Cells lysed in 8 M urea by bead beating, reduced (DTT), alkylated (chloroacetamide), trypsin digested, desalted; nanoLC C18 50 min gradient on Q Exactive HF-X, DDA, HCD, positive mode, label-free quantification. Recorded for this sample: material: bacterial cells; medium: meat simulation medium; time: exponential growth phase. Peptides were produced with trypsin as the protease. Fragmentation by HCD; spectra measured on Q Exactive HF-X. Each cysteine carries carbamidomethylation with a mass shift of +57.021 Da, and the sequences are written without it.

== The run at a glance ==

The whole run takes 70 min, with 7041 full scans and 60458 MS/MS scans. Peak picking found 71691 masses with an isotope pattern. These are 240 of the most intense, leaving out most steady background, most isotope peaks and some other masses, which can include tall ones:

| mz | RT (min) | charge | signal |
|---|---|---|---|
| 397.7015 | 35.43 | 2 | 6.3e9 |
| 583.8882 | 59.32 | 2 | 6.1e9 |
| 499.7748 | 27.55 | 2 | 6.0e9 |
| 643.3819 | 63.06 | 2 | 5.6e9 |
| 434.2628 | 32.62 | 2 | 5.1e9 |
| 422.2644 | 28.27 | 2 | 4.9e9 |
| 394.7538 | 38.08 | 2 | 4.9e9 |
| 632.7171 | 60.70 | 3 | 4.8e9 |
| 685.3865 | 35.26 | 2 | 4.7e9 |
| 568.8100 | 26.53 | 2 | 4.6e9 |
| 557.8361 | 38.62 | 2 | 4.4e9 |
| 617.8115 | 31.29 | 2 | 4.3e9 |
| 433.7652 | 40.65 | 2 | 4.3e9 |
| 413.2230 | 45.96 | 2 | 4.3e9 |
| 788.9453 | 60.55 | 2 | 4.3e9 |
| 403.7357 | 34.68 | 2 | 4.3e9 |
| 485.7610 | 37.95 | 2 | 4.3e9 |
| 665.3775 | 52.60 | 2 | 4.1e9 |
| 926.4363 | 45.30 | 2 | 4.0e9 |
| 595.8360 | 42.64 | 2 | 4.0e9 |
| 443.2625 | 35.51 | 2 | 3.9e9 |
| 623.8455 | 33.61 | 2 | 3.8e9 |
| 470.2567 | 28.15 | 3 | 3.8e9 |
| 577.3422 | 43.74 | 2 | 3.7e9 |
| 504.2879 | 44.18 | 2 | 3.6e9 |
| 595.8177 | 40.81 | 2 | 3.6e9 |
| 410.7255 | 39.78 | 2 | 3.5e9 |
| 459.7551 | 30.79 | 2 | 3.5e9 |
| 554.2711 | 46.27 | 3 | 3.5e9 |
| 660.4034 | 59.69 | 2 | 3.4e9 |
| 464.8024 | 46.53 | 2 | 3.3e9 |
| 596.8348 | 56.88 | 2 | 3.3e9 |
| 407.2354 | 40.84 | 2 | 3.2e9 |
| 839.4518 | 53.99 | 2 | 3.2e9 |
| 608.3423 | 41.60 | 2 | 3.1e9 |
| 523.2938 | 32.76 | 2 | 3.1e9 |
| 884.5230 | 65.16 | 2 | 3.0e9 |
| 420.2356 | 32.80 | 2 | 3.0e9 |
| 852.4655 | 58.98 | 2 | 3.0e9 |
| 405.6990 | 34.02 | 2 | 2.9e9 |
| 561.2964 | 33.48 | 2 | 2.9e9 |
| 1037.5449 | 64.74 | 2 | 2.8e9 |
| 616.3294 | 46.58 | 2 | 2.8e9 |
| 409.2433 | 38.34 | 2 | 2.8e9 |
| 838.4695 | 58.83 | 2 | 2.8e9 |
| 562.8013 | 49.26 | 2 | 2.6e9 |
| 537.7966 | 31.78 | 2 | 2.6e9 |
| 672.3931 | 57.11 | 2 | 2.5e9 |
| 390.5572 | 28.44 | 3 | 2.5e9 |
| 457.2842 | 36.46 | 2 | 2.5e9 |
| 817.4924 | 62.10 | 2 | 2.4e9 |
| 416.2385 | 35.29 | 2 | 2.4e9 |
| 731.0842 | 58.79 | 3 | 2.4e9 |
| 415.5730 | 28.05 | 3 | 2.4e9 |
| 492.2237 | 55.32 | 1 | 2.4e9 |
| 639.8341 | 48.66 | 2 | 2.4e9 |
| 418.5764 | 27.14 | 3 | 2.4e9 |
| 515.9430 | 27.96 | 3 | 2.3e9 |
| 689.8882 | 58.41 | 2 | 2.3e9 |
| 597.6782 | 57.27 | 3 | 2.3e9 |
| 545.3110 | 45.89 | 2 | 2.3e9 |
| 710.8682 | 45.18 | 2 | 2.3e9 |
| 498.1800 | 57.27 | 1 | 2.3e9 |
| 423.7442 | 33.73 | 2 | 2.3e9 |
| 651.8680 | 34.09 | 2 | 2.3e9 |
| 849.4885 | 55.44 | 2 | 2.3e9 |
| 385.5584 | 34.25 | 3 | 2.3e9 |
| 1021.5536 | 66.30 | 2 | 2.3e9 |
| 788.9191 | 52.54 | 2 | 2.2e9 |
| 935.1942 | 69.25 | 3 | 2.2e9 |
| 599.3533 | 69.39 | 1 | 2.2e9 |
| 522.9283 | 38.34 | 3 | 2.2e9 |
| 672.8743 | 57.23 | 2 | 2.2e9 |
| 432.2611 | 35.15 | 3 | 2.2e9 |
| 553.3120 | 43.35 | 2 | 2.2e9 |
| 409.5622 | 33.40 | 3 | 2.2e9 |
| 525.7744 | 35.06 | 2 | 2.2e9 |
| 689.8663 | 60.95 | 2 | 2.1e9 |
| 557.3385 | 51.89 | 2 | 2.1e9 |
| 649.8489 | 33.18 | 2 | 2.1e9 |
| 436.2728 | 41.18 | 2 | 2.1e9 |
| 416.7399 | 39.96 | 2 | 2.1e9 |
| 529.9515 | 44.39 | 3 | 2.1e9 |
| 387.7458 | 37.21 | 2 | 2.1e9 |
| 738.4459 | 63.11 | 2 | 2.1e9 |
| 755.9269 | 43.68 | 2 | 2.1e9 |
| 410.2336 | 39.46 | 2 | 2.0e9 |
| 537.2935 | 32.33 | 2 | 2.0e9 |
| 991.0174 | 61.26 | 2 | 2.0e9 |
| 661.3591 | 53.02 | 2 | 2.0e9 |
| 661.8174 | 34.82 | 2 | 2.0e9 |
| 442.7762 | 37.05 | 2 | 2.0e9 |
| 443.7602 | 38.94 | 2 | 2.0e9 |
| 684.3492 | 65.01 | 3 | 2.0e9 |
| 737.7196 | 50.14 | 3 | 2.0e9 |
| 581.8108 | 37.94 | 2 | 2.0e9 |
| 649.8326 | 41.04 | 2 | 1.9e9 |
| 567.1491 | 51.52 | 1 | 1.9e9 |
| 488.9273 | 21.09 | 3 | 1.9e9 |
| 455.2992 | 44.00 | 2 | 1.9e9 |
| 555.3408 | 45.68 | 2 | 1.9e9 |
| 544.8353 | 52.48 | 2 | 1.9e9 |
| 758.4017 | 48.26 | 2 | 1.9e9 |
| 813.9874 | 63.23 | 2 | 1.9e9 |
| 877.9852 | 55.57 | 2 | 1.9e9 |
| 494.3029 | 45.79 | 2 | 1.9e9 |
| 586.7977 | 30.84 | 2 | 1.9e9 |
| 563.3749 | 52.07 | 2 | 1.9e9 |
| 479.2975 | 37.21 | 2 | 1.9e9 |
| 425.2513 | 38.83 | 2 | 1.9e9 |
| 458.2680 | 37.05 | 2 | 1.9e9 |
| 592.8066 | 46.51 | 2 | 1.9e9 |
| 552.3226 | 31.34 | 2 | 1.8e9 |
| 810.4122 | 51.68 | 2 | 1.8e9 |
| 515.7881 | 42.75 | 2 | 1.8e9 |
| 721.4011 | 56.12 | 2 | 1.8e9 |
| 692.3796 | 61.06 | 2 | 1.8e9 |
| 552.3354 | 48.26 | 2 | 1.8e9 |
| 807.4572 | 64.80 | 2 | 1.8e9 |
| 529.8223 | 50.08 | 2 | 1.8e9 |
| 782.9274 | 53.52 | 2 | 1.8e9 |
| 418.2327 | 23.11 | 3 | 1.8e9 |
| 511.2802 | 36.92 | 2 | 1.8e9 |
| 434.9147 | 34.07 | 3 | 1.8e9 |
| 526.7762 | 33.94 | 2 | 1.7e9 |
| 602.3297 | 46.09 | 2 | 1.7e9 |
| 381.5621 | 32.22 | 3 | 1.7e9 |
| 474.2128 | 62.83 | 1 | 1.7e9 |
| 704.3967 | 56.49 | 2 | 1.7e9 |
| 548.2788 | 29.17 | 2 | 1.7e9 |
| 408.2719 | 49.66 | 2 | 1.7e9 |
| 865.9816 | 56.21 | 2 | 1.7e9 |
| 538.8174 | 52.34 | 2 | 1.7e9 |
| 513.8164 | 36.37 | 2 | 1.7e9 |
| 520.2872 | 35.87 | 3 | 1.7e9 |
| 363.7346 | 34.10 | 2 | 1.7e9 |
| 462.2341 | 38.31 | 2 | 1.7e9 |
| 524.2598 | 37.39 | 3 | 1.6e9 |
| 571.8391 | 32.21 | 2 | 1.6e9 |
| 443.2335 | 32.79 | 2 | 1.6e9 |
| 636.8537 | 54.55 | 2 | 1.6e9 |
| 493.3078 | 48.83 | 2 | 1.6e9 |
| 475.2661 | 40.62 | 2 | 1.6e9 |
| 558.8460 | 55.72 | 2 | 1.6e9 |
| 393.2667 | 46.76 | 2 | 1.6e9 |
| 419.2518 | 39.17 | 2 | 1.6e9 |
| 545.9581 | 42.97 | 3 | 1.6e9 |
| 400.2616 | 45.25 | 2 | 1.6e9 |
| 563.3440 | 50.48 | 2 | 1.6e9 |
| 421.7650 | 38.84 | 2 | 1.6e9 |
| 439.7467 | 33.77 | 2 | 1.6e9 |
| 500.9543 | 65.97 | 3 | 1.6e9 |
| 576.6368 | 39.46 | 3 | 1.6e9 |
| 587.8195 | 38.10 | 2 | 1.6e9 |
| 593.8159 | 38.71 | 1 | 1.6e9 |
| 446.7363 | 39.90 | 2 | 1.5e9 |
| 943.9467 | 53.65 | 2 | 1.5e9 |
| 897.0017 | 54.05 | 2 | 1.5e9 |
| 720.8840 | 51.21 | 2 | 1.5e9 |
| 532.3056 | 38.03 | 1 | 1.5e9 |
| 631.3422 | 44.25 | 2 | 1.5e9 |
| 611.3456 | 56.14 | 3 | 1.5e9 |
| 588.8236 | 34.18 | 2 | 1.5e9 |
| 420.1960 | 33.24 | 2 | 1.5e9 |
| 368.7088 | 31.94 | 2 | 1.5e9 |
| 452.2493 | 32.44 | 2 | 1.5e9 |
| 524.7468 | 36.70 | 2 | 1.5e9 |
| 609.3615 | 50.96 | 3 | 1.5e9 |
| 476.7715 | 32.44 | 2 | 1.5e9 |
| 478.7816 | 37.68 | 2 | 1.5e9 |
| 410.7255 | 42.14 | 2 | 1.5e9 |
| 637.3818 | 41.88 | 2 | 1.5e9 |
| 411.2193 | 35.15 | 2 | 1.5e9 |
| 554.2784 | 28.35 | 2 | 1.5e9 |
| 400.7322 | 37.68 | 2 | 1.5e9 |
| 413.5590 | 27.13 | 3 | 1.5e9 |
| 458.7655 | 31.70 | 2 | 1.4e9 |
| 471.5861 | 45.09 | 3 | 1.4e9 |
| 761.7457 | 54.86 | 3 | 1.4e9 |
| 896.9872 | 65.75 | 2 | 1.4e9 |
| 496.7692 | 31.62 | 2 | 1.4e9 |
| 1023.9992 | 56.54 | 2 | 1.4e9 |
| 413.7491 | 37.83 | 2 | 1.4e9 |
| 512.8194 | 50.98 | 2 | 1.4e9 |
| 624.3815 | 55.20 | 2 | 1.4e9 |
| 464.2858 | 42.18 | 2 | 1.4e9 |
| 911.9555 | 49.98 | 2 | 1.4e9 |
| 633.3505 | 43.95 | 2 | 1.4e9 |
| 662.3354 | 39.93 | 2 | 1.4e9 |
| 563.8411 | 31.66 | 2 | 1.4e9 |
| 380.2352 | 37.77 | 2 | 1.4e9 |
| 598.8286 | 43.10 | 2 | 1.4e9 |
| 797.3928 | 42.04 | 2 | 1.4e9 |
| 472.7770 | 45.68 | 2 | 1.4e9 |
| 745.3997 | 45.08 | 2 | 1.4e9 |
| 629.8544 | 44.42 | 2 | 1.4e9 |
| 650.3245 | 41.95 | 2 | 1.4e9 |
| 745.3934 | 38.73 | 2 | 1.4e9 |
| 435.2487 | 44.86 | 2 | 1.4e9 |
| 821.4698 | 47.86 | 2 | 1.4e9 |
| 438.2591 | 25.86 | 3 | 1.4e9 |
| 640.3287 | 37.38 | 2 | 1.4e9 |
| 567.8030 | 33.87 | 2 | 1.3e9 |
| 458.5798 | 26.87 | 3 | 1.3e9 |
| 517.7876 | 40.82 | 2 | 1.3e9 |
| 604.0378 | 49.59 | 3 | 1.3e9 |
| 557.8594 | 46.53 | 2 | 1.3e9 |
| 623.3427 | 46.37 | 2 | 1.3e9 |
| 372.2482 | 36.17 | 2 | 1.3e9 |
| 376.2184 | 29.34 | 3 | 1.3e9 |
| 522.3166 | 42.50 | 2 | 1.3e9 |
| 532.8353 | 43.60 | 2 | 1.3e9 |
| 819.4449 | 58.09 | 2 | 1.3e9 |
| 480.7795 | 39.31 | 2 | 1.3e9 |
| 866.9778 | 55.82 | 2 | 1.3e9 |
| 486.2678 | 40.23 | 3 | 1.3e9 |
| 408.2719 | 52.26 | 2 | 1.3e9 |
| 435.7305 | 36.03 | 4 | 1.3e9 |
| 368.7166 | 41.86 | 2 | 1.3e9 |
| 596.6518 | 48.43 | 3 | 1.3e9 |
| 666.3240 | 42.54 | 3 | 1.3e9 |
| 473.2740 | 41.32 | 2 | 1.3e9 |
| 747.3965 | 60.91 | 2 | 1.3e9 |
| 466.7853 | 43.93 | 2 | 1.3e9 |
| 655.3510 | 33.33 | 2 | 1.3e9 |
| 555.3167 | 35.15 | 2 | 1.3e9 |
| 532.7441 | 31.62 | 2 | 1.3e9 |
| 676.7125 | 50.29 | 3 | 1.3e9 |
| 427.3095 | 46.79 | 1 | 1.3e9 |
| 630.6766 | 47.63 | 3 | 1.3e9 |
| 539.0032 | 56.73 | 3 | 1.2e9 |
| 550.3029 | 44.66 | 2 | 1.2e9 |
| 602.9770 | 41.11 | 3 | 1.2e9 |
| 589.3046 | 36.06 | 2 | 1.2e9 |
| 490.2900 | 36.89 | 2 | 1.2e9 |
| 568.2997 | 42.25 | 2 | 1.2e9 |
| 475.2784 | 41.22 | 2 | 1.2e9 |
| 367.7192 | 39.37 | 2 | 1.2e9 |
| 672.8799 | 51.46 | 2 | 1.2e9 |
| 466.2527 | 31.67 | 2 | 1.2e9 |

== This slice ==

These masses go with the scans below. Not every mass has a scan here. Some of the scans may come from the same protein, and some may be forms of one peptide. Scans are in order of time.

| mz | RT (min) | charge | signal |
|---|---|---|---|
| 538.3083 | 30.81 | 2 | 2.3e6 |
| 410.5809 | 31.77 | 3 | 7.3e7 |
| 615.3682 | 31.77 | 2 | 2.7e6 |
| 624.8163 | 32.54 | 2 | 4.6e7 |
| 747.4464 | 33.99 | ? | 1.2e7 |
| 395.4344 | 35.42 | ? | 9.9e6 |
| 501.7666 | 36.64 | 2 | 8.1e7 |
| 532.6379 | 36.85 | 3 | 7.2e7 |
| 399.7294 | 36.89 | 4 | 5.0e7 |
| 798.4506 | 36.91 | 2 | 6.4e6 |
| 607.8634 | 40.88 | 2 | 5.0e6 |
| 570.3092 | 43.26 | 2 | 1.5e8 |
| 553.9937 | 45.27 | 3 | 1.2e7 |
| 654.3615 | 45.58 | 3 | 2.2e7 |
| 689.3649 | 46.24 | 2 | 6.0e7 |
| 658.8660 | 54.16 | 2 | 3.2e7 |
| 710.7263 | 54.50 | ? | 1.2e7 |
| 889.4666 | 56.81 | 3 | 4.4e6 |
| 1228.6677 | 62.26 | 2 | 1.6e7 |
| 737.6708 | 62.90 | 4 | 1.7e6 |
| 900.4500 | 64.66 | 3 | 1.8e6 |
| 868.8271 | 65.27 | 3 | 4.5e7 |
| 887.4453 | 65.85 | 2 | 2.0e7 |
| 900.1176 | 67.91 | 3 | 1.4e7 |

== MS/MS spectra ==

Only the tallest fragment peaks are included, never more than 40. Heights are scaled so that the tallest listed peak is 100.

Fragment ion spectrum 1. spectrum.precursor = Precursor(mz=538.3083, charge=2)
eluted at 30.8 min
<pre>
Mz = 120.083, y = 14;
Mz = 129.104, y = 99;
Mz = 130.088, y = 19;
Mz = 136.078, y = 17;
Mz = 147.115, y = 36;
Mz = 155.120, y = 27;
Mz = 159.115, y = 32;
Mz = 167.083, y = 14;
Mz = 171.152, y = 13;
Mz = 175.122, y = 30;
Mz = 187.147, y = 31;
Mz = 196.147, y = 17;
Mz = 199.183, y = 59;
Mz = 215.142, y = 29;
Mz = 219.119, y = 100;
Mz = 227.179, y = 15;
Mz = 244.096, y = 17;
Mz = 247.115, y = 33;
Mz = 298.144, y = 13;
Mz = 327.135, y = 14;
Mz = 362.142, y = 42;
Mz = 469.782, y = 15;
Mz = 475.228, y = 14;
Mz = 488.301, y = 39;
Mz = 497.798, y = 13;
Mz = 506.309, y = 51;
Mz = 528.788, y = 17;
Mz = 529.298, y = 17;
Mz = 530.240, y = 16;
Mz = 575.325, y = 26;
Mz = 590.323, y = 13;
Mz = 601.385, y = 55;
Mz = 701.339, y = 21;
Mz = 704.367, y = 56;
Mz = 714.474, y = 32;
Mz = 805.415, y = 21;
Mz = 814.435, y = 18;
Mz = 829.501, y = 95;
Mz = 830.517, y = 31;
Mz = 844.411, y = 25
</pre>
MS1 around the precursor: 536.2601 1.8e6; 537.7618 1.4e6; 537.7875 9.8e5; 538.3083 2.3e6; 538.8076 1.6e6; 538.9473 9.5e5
Rank 1: M[Oxidation]VDIIANKR
Match confidence: 0.99
Ion assignments: y1 = 175.122, y4 = 488.301, y5 = 601.385, y6 = 714.474, y7 = 829.501, b2 = 247.115, b3 = 362.142, b4 = 475.228, b3-CH4SO = 298.144, a2 = 219.119, p-CH4SO^2 = 506.309, p-H2O^2 = 529.298

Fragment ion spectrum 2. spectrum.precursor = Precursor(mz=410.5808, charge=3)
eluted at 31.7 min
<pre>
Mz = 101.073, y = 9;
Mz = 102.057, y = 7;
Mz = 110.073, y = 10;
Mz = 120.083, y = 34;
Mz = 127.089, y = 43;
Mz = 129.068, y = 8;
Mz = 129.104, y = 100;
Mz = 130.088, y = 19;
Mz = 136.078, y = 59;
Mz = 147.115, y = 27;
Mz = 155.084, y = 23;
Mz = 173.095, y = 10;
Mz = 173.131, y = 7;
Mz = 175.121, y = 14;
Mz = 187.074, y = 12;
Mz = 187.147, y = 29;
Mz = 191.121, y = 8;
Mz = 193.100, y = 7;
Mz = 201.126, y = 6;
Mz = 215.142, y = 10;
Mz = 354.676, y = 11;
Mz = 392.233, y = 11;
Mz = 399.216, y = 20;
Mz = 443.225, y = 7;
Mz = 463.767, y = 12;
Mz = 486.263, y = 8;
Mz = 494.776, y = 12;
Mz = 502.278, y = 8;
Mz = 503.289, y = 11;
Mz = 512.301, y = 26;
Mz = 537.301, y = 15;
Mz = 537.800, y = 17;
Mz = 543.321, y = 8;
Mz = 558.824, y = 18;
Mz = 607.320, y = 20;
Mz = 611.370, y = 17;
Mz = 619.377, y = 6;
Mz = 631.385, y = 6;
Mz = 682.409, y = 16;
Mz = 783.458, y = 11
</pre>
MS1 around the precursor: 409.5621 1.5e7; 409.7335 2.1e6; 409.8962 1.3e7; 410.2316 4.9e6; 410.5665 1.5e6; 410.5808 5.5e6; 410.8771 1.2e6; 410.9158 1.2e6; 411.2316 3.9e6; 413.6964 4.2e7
Rank 1: LKDELKDLQK
Match confidence: 0.90
Ion assignments: y1 = 147.115, y4 = 503.289, y5 = 631.385, y8^2 = 494.776, y9^2 = 558.824, b4 = 486.263, y1-H2O = 129.104, y1-NH3 = 130.088, imm Q = 101.073, imm E = 102.057

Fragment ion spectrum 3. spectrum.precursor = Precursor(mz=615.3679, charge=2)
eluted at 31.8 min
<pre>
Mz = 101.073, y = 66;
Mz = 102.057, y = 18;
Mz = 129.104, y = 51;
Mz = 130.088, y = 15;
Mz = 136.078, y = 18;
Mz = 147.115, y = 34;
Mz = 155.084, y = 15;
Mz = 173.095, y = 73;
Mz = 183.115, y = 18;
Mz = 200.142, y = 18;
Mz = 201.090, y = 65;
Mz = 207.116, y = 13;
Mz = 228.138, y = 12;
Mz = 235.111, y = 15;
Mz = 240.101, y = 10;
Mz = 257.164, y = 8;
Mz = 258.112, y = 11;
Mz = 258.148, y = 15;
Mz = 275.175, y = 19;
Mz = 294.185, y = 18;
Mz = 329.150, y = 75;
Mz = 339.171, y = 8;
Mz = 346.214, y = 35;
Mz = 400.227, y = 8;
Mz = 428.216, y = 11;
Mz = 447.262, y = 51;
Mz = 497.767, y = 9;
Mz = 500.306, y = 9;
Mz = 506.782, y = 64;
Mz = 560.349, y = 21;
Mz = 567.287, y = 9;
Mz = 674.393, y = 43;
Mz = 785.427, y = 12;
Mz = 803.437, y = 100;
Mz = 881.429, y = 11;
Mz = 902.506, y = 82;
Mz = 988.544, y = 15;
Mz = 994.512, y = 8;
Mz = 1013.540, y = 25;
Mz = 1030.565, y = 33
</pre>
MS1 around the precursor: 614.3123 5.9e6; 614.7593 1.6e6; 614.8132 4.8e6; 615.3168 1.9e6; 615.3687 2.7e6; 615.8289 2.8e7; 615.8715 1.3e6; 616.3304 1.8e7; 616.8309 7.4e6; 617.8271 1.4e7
Rank 1: LKDELKDLQK
Match confidence: 0.90
Ion assignments: y1 = 147.115, y2 = 275.175, y8 = 988.544, y1-NH3 = 130.088, y2-NH3 = 258.148

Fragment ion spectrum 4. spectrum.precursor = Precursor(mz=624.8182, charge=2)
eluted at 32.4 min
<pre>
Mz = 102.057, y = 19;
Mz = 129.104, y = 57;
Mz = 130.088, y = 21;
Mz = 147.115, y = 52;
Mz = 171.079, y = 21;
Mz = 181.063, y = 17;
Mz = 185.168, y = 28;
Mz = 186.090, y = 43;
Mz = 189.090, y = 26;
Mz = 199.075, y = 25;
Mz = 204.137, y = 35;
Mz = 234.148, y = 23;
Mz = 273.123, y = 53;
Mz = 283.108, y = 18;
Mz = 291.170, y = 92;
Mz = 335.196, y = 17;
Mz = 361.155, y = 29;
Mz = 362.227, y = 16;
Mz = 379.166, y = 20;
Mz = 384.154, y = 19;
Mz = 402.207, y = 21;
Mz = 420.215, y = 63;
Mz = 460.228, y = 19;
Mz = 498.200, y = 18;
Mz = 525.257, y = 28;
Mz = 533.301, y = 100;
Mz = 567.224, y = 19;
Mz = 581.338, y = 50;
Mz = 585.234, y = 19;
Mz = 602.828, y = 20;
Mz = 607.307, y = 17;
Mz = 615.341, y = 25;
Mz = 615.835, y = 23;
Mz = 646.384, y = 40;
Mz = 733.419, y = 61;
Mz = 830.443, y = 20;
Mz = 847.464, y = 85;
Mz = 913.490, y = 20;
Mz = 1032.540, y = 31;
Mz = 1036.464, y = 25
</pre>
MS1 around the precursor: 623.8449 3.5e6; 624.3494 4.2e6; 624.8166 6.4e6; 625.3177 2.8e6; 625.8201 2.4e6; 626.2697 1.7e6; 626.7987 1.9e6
Rank 1: ESGQNSILESGK
Match confidence: 0.99
Ion assignments: y1 = 147.115, y2 = 204.137, y3 = 291.170, y4 = 420.215, y5 = 533.301, y6 = 646.384, y7 = 733.419, y8 = 847.464, y10 = 1032.540, y1-H2O = 129.104, y1-NH3 = 130.088, y4-H2O = 402.207, y8-NH3 = 830.443, b2-H2O = 199.075, b4-H2O = 384.154, b5-H2O = 498.200, b6-H2O = 585.234, a1 = 102.057, a2 = 189.090, GQ internal = 186.090, SGQ internal = 273.123

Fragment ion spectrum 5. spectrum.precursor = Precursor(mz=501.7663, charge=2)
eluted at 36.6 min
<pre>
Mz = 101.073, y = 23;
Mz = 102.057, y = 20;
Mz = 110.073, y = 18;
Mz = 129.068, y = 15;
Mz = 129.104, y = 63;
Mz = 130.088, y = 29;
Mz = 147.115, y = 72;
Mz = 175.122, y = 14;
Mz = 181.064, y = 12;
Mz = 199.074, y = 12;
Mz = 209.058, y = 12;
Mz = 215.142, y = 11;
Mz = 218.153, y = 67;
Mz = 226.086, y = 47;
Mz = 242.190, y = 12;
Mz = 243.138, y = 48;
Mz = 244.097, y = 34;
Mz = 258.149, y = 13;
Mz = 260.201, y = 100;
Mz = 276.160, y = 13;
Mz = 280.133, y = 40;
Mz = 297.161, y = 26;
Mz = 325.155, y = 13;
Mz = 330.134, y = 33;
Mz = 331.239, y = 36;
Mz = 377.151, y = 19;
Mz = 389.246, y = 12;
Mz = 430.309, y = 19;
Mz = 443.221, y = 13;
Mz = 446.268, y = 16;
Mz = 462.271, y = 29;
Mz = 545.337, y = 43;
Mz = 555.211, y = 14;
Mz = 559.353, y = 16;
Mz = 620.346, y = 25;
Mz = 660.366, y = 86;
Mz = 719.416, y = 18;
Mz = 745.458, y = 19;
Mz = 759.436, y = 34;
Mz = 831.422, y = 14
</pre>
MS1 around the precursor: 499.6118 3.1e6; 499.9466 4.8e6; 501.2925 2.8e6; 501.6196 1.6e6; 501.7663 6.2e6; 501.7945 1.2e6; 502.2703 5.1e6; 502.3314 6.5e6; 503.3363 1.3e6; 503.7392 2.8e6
Rank 1: ENVDDVIAK
Match confidence: 0.99
Ion assignments: y1 = 147.115, y2 = 218.153, y3 = 331.239, y4 = 430.309, y5 = 545.337, y6 = 660.366, y7 = 759.436, b2 = 244.097, y1-H2O = 129.104, y1-NH3 = 130.088, b2-H2O = 226.086, b3-H2O = 325.155, b5-H2O = 555.211, a1 = 102.057, VDD internal = 330.134, DDVI internal = 443.221

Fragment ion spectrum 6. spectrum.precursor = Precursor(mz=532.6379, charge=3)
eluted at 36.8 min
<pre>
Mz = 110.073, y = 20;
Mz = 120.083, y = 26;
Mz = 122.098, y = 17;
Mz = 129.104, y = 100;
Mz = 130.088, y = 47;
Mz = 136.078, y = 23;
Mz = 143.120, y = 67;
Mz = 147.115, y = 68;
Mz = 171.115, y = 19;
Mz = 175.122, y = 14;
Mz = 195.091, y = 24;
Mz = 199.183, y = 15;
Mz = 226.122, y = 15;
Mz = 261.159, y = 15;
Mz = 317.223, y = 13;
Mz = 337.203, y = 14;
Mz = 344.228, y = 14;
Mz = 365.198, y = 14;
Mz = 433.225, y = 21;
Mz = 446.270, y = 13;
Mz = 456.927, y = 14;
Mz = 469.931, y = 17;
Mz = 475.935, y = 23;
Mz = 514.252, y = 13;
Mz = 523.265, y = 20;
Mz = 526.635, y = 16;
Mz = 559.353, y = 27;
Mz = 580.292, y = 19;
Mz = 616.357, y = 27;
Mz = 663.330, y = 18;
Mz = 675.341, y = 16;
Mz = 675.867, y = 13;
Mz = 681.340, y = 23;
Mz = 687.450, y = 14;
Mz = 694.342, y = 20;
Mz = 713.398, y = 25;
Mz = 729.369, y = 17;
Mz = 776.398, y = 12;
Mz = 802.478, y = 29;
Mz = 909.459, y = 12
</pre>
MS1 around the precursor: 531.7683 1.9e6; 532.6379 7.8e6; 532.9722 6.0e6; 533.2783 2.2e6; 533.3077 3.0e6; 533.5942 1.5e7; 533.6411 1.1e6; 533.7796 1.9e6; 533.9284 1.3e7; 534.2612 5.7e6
Rank 1: GLGHTGGTIDKLEAVK
Match confidence: 0.99
Ion assignments: y1 = 147.115, y3 = 317.223, y4 = 446.270, y5 = 559.353, y6 = 687.450, y6^2 = 344.228, y7 = 802.478, y12^2 = 616.357, y13^3 = 456.927, y14^2 = 713.398, y14^3 = 475.935, b2 = 171.115, b4 = 365.198, b6 = 523.265, b7 = 580.292, b8 = 681.340, b10 = 909.459, b14^2 = 675.867, y1-H2O = 129.104, y1-NH3 = 130.088, b8-H2O = 663.330, a2 = 143.120, a4 = 337.203, p-H2O^3 = 526.635, GH internal = 195.091, imm H = 110.073

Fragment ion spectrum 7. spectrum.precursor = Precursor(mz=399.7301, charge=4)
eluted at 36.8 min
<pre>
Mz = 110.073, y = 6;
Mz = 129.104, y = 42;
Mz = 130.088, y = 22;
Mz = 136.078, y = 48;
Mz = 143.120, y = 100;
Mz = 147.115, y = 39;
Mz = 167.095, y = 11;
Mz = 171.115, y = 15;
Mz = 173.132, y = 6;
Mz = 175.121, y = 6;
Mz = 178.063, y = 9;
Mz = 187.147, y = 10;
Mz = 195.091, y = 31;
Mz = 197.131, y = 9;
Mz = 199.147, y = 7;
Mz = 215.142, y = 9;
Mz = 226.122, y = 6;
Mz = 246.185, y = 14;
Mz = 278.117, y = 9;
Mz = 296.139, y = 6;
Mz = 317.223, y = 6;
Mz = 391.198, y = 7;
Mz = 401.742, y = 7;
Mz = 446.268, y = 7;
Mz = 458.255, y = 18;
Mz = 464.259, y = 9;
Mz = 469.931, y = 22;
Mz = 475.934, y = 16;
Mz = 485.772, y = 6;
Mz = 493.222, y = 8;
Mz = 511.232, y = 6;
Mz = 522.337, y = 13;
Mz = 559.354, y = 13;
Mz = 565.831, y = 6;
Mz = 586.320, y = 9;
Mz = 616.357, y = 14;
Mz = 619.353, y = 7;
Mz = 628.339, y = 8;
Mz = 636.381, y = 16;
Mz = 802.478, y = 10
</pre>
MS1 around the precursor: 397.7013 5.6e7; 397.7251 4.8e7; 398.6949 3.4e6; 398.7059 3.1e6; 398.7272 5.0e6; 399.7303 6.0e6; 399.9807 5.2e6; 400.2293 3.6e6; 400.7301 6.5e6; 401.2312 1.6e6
Same neutral mass as scan 6, in a different charge state and at about the same time. Recurring here: scan 6's b2, y1, y3, y4, y5, y7, y12^2 and y14^3.
Rank 1: GLGHTGGTIDKLEAVK
Match confidence: 0.99
Ion assignments: y1 = 147.115, y2 = 246.185, y3 = 317.223, y4 = 446.268, y5 = 559.354, y7 = 802.478, y7^2 = 401.742, y11^2 = 565.831, y12^2 = 616.357, y14^3 = 475.934, b2 = 171.115, y1-H2O = 129.104, y1-NH3 = 130.088, a2 = 143.120, GH-CO internal = 167.095, TI-CO internal = 187.147, GH internal = 195.091, TI-H2O internal = 197.131, TI internal = 215.142, GHT internal = 296.139, imm H = 110.073

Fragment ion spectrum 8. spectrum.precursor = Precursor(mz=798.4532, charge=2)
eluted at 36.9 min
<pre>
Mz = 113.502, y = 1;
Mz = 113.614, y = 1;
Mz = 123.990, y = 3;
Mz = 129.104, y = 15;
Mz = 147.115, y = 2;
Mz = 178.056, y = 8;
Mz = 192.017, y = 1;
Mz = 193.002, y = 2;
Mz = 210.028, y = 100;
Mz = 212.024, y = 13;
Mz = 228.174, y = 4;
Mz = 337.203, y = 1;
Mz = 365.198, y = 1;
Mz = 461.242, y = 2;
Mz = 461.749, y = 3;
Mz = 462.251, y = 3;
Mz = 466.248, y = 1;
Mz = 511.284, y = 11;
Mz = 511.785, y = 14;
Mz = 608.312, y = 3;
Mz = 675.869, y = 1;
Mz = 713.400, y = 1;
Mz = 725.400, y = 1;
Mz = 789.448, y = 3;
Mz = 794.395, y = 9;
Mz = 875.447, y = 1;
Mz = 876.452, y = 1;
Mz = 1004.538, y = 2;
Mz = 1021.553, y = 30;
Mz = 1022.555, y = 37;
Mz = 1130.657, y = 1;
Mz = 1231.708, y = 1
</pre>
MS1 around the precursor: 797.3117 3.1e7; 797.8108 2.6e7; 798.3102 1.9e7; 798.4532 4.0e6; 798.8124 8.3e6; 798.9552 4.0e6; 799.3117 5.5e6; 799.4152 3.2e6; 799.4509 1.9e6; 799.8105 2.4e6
Same neutral mass as scan 6, at another charge and at about the same time. Shared peaks include scan 6's b4, b14^2, y1 and y14^2.
Rank 1: GLGHTGGTIDKLEAVK
Match confidence: 0.90
Ion assignments: y1 = 147.115, y11 = 1130.657, y12 = 1231.708, y14^2 = 713.400, b4 = 365.198, b5 = 466.248, b14^2 = 675.869, b15^2 = 725.400, y1-H2O = 129.104, y2-H2O = 228.174, a4 = 337.203, p-H2O^2 = 789.448

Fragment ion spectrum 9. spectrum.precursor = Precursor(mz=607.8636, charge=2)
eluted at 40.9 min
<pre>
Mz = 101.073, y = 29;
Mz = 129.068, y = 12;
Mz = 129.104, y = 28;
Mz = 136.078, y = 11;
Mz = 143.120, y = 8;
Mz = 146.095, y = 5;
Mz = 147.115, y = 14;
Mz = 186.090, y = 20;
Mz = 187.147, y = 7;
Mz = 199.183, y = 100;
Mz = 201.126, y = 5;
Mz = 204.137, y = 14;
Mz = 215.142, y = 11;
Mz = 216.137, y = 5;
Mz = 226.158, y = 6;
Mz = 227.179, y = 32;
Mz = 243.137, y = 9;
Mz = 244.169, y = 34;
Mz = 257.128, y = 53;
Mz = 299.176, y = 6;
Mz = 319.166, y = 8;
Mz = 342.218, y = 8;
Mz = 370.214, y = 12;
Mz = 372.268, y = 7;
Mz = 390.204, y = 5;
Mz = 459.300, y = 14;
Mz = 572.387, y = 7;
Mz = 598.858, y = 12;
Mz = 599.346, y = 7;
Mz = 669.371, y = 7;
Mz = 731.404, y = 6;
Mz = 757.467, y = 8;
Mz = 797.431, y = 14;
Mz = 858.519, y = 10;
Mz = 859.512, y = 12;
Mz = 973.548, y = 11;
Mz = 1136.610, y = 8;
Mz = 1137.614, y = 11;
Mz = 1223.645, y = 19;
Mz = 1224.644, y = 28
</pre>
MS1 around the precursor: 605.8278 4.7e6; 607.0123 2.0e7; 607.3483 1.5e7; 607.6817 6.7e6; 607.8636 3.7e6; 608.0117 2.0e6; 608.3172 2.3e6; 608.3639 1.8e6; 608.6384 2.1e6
Rank 1: ELLKEVIAN[Deamidated]GK
Match confidence: 0.90
Ion assignments: y1 = 147.115, y2 = 204.137, y3 = 319.166, y4 = 390.204, y7 = 731.404, b2 = 243.137, y1-H2O = 129.104, a2 = 215.142, p-H2O^2 = 598.858, p-NH3^2 = 599.346

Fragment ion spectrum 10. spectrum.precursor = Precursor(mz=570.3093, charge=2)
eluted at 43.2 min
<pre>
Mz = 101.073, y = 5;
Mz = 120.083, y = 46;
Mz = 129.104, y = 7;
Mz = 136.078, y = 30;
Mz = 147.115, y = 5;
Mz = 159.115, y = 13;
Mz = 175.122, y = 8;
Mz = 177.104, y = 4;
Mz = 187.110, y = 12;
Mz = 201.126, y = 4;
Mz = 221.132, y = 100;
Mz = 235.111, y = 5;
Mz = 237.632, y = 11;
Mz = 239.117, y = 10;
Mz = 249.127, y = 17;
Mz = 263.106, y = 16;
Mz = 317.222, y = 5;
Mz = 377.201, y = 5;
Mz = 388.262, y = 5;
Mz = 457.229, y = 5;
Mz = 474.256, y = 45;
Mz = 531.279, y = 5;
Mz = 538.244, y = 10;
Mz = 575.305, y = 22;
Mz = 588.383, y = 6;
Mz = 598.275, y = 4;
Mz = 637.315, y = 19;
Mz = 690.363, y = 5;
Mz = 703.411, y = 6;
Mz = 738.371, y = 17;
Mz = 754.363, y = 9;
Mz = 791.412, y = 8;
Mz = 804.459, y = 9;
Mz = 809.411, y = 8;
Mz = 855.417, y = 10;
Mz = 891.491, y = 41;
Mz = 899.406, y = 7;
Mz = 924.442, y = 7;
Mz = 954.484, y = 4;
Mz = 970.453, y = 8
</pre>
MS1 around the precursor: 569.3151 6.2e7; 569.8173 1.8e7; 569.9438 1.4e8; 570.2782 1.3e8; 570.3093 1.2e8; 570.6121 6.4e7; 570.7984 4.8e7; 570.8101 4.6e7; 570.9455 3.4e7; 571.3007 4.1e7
Rank 1: TFSTDSLAAVK
Match confidence: 0.99
Ion assignments: y1 = 147.115, y3 = 317.222, y4 = 388.262, y6 = 588.383, y7 = 703.411, y8 = 804.459, y9 = 891.491, b2 = 249.127, y1-H2O = 129.104, a2 = 221.132, SL internal = 201.126, FS internal = 235.111, imm F = 120.083
Probable co-eluting peptide: THNQGVFDAYTPAMR, 3+, precursor 569.94. Ions: y1 = 175.122, b2 = 239.117, y3 = 377.201, y4 = 474.256, b5 = 538.244, y5 = 575.305, b6 = 637.315, y6 = 738.371, y7 = 809.411, y8 = 924.442, b9 = 970.453

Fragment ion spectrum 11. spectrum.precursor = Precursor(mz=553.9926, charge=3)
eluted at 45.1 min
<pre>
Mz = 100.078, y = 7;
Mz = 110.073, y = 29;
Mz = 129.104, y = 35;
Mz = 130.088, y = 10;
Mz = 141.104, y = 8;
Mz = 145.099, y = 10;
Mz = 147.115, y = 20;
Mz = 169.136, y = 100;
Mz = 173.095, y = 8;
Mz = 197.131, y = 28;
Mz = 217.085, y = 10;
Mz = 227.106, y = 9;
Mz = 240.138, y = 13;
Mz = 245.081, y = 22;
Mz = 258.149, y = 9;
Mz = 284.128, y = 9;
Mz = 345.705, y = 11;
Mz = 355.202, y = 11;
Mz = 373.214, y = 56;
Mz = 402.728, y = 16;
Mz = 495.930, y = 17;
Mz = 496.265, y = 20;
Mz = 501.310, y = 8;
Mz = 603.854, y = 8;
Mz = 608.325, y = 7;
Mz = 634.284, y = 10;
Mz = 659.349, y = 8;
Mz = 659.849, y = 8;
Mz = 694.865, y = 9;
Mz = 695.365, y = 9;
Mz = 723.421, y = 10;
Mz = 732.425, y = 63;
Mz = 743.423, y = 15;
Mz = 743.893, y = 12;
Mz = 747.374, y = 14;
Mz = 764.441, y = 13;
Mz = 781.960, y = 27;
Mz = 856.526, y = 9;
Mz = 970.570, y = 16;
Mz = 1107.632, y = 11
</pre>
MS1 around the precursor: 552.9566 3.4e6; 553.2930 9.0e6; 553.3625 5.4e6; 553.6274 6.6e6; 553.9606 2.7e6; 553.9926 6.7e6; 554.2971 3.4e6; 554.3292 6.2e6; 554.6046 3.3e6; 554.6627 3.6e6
Rank 1: TIRSLIDQTKLDTR
Match confidence: 0.35
Alternative assignments: FIARKNQLQDIANK picked at isotope +1 (prob. 0.10)
Ion assignments (best match): y12^2 = 723.421, b13^2 = 743.423, b2-H2O = 197.131

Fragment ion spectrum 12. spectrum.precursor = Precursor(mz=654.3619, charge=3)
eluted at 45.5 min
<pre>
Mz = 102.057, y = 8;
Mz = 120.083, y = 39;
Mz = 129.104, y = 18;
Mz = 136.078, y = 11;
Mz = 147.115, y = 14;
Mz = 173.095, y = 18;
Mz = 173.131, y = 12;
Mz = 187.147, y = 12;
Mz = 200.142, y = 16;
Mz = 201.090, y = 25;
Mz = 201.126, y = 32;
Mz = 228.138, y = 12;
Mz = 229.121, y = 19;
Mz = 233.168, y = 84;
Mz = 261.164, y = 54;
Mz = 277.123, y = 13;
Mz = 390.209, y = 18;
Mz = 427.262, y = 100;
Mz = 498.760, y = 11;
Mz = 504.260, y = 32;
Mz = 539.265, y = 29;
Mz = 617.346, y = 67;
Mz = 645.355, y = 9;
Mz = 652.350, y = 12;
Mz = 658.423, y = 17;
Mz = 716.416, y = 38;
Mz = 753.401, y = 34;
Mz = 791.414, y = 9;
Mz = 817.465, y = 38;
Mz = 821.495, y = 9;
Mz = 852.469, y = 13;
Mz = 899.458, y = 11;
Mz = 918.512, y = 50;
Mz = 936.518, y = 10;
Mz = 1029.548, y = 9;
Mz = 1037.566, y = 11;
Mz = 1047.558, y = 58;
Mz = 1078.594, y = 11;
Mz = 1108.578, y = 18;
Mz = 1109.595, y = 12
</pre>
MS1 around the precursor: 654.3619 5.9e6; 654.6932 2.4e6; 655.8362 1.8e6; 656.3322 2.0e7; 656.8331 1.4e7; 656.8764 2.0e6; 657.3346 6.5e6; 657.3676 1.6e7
Rank 1: VGEAVKEGEPLVTIYSNR
Match confidence: 0.90
Ion assignments: y4 = 539.265, y5 = 652.350, y6 = 753.401, y7 = 852.469, b9 = 899.458, b10^2 = 498.760, b11 = 1109.595, a2 = 129.104, imm E = 102.057, imm Y = 136.078

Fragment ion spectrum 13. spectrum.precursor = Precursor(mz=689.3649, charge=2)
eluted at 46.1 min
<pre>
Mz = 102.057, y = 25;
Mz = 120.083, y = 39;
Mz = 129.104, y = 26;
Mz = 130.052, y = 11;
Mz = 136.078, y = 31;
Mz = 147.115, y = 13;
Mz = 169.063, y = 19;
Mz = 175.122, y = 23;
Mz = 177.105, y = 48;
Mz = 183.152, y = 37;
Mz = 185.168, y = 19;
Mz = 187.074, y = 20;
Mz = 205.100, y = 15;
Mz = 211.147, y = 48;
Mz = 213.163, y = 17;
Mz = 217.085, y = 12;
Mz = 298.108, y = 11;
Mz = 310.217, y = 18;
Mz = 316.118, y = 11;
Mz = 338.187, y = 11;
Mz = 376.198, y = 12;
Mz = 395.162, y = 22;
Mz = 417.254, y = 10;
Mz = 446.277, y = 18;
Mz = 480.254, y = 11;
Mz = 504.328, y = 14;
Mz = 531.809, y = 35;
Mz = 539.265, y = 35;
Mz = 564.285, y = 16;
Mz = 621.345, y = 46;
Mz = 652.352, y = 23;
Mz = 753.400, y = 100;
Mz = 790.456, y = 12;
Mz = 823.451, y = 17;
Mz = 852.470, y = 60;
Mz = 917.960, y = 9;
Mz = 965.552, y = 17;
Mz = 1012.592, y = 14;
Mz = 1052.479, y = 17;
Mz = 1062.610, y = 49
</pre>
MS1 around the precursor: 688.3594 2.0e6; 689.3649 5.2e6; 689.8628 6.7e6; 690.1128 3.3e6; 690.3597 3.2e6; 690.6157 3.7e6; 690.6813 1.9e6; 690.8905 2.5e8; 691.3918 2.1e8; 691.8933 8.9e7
Compared with scan 12, the neutral mass is about 583.35 Da lighter. Recurring here: that scan's y4, y5, y6 and y7. Moved by the same mass: scan 12's b9 to 316.118 (b3 here).
Rank 1: EGEPLVTIYSNR
Match confidence: 0.99
Ion assignments: y1 = 175.122, y3 = 376.198, y4 = 539.265, y5 = 652.352, y6 = 753.400, y7 = 852.470, y8 = 965.552, y9 = 1062.610, y9^2 = 531.809, b2 = 187.074, b3 = 316.118, b2-H2O = 169.063, b3-H2O = 298.108, b4-H2O = 395.162, a1 = 102.057, PL-CO internal = 183.152, LV-CO internal = 185.168, PL internal = 211.147, LV internal = 213.163, PLV internal = 310.217, imm Y = 136.078

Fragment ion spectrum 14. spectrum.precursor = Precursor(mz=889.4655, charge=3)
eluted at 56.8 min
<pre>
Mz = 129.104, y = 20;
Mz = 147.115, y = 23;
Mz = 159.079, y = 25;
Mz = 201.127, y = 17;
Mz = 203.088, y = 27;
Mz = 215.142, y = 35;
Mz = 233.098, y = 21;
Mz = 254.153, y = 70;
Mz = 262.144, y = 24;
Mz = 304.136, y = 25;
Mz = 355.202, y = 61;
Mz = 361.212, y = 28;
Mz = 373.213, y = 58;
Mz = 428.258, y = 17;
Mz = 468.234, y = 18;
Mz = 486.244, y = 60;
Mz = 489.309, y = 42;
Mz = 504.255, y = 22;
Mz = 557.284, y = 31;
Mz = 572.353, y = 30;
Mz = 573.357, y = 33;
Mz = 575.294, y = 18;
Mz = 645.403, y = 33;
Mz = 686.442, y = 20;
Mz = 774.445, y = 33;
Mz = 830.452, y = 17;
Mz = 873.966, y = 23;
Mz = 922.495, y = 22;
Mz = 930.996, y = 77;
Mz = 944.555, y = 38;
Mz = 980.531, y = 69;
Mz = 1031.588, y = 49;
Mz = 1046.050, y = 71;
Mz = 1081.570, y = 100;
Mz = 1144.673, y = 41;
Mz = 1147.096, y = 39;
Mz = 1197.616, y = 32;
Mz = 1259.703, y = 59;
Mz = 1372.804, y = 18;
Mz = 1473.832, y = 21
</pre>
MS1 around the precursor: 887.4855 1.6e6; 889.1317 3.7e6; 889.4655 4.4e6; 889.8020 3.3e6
Rank 1: ASLTMAMVNSGETIDLSGIEGVKVDK picked at isotope +1
Match confidence: 0.90
Ion assignments: y1 = 147.115, y2 = 262.144, y3 = 361.212, y4 = 489.309, y6 = 645.403, y7 = 774.445, y9 = 944.555, y10 = 1031.588, y11 = 1144.673, y12 = 1259.703, y14 = 1473.832, y16^2 = 830.452, y17^2 = 873.966, y18^2 = 930.996, y19^2 = 980.531, y20^2 = 1046.050, y21^2 = 1081.570, y22^2 = 1147.096, y23^2 = 1197.616, b2 = 159.079, b4 = 373.213, b5 = 504.255, b6 = 575.294, y1-H2O = 129.104, b3-H2O = 254.153, b4-H2O = 355.202, b5-H2O = 486.244, b6-H2O = 557.284, SL internal = 201.127, MA internal = 203.088, LT internal = 215.142, TM internal = 233.098, TMA internal = 304.136

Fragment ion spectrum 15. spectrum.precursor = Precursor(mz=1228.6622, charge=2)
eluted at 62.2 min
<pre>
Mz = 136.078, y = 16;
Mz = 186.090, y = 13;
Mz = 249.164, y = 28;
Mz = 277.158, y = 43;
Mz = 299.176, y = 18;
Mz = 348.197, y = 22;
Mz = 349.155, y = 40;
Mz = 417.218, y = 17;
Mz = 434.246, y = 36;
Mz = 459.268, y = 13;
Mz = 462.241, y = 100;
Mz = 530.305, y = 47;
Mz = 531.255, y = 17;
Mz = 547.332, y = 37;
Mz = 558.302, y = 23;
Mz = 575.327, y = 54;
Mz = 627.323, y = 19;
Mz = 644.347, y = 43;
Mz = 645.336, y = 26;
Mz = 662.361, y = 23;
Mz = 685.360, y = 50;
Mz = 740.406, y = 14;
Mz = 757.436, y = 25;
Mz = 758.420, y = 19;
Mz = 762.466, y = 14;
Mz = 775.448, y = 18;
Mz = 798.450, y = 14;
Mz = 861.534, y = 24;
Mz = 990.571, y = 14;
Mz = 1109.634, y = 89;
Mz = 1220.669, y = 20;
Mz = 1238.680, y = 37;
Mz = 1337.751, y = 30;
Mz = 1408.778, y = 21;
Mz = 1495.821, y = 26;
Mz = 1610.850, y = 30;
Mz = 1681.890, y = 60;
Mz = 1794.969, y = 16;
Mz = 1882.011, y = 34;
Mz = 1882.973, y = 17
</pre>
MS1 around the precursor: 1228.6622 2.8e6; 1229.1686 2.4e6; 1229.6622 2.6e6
Rank 1: IYANISIADSAVEPTLIHSIVTE
Match confidence: 0.99
Ion assignments: y6 = 685.360, y7 = 798.450, y10 = 1109.634, y11 = 1238.680, y12 = 1337.751, y13 = 1408.778, y14 = 1495.821, y15 = 1610.850, y16 = 1681.890, y17 = 1794.969, y18 = 1882.011, b2 = 277.158, b3 = 348.197, b4 = 462.241, b5 = 575.327, b6 = 662.361, b7 = 775.448, y11-H2O = 1220.669, b5-NH3 = 558.302, b6-H2O = 644.347, b6-NH3 = 645.336, b7-H2O = 757.436, b7-NH3 = 758.420, a2 = 249.164, a4 = 434.246, a5 = 547.332, AN internal = 186.090, ANI internal = 299.176, YAN internal = 349.155, imm Y = 136.078

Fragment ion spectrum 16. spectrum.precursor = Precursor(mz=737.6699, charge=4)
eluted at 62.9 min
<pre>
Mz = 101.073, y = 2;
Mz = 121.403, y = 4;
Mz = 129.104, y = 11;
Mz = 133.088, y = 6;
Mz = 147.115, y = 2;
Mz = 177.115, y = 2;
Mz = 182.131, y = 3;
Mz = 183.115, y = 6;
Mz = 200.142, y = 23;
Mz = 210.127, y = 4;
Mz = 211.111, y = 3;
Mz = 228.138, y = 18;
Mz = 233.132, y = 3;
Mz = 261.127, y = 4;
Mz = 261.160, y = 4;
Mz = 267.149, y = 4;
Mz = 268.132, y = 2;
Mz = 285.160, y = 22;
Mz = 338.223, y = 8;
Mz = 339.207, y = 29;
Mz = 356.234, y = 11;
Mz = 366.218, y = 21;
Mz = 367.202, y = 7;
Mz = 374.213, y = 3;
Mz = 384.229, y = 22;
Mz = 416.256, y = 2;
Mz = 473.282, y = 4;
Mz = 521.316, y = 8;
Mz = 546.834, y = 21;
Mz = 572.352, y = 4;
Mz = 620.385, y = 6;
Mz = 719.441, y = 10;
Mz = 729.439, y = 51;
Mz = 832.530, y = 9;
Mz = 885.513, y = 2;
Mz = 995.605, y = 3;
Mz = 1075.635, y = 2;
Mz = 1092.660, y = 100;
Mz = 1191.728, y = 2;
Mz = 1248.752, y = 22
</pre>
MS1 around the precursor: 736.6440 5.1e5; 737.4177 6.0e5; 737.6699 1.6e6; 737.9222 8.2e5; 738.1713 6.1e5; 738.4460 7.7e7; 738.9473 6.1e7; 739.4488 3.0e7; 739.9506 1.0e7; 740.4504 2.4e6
Rank 1: no peptide assigned

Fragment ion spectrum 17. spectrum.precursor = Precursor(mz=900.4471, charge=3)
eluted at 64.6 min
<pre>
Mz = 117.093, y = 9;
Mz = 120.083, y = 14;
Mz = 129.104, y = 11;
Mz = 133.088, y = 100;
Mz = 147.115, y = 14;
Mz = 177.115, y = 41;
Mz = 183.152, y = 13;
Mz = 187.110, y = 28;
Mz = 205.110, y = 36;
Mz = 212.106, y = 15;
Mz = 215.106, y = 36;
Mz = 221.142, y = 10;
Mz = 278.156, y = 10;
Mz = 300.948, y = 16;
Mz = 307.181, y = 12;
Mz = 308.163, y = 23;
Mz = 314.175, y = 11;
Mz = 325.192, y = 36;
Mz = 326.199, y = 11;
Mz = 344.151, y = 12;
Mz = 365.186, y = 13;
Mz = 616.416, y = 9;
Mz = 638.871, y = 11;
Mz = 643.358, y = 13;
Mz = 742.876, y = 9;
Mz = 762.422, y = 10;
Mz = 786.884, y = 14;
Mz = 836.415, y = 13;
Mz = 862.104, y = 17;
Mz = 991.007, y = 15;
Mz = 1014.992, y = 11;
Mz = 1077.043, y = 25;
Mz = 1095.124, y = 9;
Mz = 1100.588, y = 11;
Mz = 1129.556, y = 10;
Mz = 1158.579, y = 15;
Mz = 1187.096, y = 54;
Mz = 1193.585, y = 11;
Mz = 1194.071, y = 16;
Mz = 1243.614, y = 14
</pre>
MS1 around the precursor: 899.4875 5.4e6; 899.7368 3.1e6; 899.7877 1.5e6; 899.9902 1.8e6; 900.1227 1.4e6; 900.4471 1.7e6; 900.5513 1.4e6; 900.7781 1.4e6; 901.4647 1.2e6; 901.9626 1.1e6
Rank 1: DVVEDIEEVVGNWN[Deamidated]QSIEPDKQR
Match confidence: 0.50
Alternative assignments: DVVEDIEEVVGN[Deamidated]WNQSIEPDKQR (prob. 0.35)
Ion assignments (best match): y5 = 643.358, y9 = 1100.588, y13^2 = 786.884, y14^2 = 836.415, y17^2 = 1014.992, y20^2 = 1193.585, y22^3 = 862.104, b2 = 215.106, b3 = 314.175, a2 = 187.110

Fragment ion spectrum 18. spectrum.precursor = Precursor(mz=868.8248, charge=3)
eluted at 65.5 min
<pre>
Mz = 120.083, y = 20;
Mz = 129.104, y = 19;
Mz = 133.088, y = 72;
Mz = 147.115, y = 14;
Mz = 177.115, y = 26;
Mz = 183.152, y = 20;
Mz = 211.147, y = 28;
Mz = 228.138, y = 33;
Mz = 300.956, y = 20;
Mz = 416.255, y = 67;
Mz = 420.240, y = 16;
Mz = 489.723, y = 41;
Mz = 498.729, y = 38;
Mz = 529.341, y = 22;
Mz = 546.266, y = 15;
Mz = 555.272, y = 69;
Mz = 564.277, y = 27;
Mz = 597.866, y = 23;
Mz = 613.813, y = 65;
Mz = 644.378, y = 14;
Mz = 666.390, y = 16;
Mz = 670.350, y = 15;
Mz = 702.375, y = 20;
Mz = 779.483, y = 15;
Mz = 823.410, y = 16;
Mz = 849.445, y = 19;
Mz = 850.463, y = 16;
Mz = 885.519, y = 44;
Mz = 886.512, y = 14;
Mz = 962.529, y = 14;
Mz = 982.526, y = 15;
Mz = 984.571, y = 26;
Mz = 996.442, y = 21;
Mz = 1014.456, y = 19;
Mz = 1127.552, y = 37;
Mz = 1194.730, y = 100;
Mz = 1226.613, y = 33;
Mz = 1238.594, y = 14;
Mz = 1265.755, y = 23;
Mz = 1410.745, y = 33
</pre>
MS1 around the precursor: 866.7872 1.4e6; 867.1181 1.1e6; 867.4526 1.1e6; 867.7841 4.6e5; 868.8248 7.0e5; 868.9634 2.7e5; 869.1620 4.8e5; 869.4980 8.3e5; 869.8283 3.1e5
Rank 1: HSTGGVGDTTTLVLAPLVGALDIPTAK
Match confidence: 0.90
Ion assignments: y1 = 147.115, y4 = 416.255, y5 = 529.341, y6 = 644.378, y9 = 885.519, y10 = 984.571, y12 = 1194.730, y12^2 = 597.866, y13 = 1265.755, b11 = 1014.456, b12 = 1127.552, b12^2 = 564.277, b13 = 1226.613, b13^2 = 613.813, b14^2 = 670.350, b15 = 1410.745, y1-H2O = 129.104, b11-H2O = 996.442, b11-H2O^2 = 498.729, b12-H2O^2 = 555.272, PL-CO internal = 183.152, PL internal = 211.147, VGA internal = 228.138

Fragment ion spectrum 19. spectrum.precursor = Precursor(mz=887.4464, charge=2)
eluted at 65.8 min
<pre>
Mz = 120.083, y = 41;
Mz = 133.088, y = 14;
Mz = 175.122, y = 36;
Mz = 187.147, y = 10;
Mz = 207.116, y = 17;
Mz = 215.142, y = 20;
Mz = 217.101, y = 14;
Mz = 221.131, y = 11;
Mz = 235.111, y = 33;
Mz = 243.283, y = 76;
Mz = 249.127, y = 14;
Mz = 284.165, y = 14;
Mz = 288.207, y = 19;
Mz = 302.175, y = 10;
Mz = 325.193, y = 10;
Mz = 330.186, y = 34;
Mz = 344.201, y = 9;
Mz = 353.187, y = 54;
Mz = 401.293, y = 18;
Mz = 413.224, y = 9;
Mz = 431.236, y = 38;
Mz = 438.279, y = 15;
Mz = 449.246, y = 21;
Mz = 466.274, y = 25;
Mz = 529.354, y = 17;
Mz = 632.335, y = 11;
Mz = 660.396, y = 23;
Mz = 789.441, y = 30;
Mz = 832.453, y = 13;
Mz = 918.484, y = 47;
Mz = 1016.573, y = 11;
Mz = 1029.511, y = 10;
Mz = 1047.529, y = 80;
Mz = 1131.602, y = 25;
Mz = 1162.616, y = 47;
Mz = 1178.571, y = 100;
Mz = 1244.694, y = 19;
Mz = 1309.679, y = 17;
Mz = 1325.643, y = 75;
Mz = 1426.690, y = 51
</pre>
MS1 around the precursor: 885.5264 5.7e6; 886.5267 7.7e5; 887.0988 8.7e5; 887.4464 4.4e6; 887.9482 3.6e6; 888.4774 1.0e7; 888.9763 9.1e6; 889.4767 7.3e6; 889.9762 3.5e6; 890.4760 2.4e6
Rank 1: FSLTFMEEEMQLIR
Match confidence: 0.99
Ion assignments: y1 = 175.122, y2 = 288.207, y3 = 401.293, y4 = 529.354, y5 = 660.396, y6 = 789.441, y7 = 918.484, y8 = 1047.529, y9 = 1178.571, y10 = 1325.643, y11 = 1426.690, b2 = 235.111, b4 = 449.246, y8-H2O = 1029.511, b2-H2O = 217.101, b3-H2O = 330.186, b4-H2O = 431.236, a2 = 207.116, LT-CO internal = 187.147, LT internal = 215.142, TF-CO internal = 221.131, TF internal = 249.127, SLT-H2O internal = 284.165, SLT internal = 302.175, imm F = 120.083

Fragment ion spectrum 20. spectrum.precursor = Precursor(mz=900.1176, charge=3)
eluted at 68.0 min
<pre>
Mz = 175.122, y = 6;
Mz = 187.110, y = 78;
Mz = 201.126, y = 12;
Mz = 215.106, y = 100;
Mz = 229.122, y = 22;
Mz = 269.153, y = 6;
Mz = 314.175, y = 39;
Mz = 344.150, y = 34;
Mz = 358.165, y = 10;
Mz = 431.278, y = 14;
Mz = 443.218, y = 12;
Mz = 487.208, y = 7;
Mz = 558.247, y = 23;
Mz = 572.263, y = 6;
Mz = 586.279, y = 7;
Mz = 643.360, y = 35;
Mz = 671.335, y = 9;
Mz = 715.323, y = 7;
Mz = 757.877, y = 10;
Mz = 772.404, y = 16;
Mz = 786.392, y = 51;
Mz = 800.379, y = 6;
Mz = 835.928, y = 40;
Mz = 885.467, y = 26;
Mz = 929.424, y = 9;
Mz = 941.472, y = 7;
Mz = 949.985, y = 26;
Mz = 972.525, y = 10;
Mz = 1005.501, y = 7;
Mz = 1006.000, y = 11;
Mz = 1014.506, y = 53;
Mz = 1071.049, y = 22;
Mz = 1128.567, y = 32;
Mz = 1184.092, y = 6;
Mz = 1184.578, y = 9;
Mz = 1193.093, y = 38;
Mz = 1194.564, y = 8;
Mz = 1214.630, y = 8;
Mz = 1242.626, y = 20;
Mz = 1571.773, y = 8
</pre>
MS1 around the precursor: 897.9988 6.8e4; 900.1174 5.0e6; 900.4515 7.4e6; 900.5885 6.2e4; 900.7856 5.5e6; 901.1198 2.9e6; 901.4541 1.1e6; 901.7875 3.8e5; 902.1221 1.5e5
Rank 1: DVVEDIEEVVGNWNQSIEPDKQR
Match confidence: 0.99
Ion assignments: y1 = 175.122, y3 = 431.278, y5 = 643.360, y6 = 772.404, y8 = 972.525, y10 = 1214.630, y12^2 = 757.877, y13 = 1571.773, y13^2 = 786.392, y14^2 = 835.928, y15^2 = 885.467, y16^2 = 949.985, y17^2 = 1014.506, y18^2 = 1071.049, y19^2 = 1128.567, y20^2 = 1193.093, y21^2 = 1242.626, b2 = 215.106, b3 = 314.175, b4 = 443.218, b5 = 558.247, b6 = 671.335, b7 = 800.379, b8 = 929.424, b11 = 1184.578, y16-NH3^2 = 941.472, y17-H2O^2 = 1005.501, y17-NH3^2 = 1006.000, y20-H2O^2 = 1184.092, a2 = 187.110, SI internal = 201.126, VE internal = 229.122, VED internal = 344.150, EDI internal = 358.165, EDIE internal = 487.208

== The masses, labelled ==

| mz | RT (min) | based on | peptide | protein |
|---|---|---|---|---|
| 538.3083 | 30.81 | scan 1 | M[Oxidation]VDIIANKR | pdp |
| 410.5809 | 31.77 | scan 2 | LKDELKDLQK | YtxH domain-containing protein (A0A1D2LPN1) |
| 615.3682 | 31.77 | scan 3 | LKDELKDLQK | YtxH domain-containing protein (A0A1D2LPN1) |
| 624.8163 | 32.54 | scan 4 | ESGQNSILESGK | Iron-sulfur cluster biosynthesis family protein (A0A1D2LKT8) |
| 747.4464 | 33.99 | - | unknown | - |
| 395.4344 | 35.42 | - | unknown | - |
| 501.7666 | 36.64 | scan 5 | ENVDDVIAK | pdp |
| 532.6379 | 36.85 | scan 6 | GLGHTGGTIDKLEAVK | pdp |
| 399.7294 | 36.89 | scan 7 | GLGHTGGTIDKLEAVK | pdp |
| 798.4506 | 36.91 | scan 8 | GLGHTGGTIDKLEAVK | pdp |
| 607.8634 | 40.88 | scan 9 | ELLKEVIAN[Deamidated]GK | pdp |
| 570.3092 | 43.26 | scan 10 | TFSTDSLAAVK | YtxH domain-containing protein (A0A1D2LPN1) |
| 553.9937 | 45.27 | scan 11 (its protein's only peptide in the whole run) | TIRSLIDQTKLDTR (only a guess) | histidine kinase (A0A5F0N5D2), if the peptide is right (rests on one peptide) |
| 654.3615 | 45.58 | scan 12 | VGEAVKEGEPLVTIYSNR | pdp |
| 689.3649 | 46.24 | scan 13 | EGEPLVTIYSNR | pdp |
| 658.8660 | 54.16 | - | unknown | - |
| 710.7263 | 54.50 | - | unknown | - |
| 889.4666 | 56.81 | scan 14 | ASLTMAMVNSGETIDLSGIEGVKVDK picked at isotope +1 | - |
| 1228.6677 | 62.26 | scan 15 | IYANISIADSAVEPTLIHSIVTE | pdp |
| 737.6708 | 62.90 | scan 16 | unknown | - |
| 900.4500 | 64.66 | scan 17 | DVVEDIEEVVGNWN[Deamidated]QSIEPDKQR (site uncertain) | YtxH domain-containing protein (A0A1D2LPN1) |
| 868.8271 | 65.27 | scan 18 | HSTGGVGDTTTLVLAPLVGALDIPTAK | pdp |
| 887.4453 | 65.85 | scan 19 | FSLTFMEEEMQLIR | Iron-sulfur cluster biosynthesis family protein (A0A1D2LKT8) |
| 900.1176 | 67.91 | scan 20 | DVVEDIEEVVGNWNQSIEPDKQR | YtxH domain-containing protein (A0A1D2LPN1) |

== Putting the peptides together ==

- Scans 1, 5, 6, 7, 8, 9, 12, 13, 15 and 18: 8 peptides of Pyrimidine-nucleoside phosphorylase (pdp, A0A2X0QIN5). These scans cover residues 3-11, 82-108, 113-128, 294-304 and 384-433 of its 433 residues.
- Scans 2, 3, 10, 17 and 20: 3 peptides of YtxH domain-containing protein (CNY62_03310, A0A1D2LPN1). These scans cover residues 63-106 of its 117 residues.
- Scans 4 and 19: 2 peptides of Iron-sulfur cluster biosynthesis family protein (CNY62_08015, A0A1D2LKT8). These scans cover residues 7-18 and 70-83 of its 107 residues.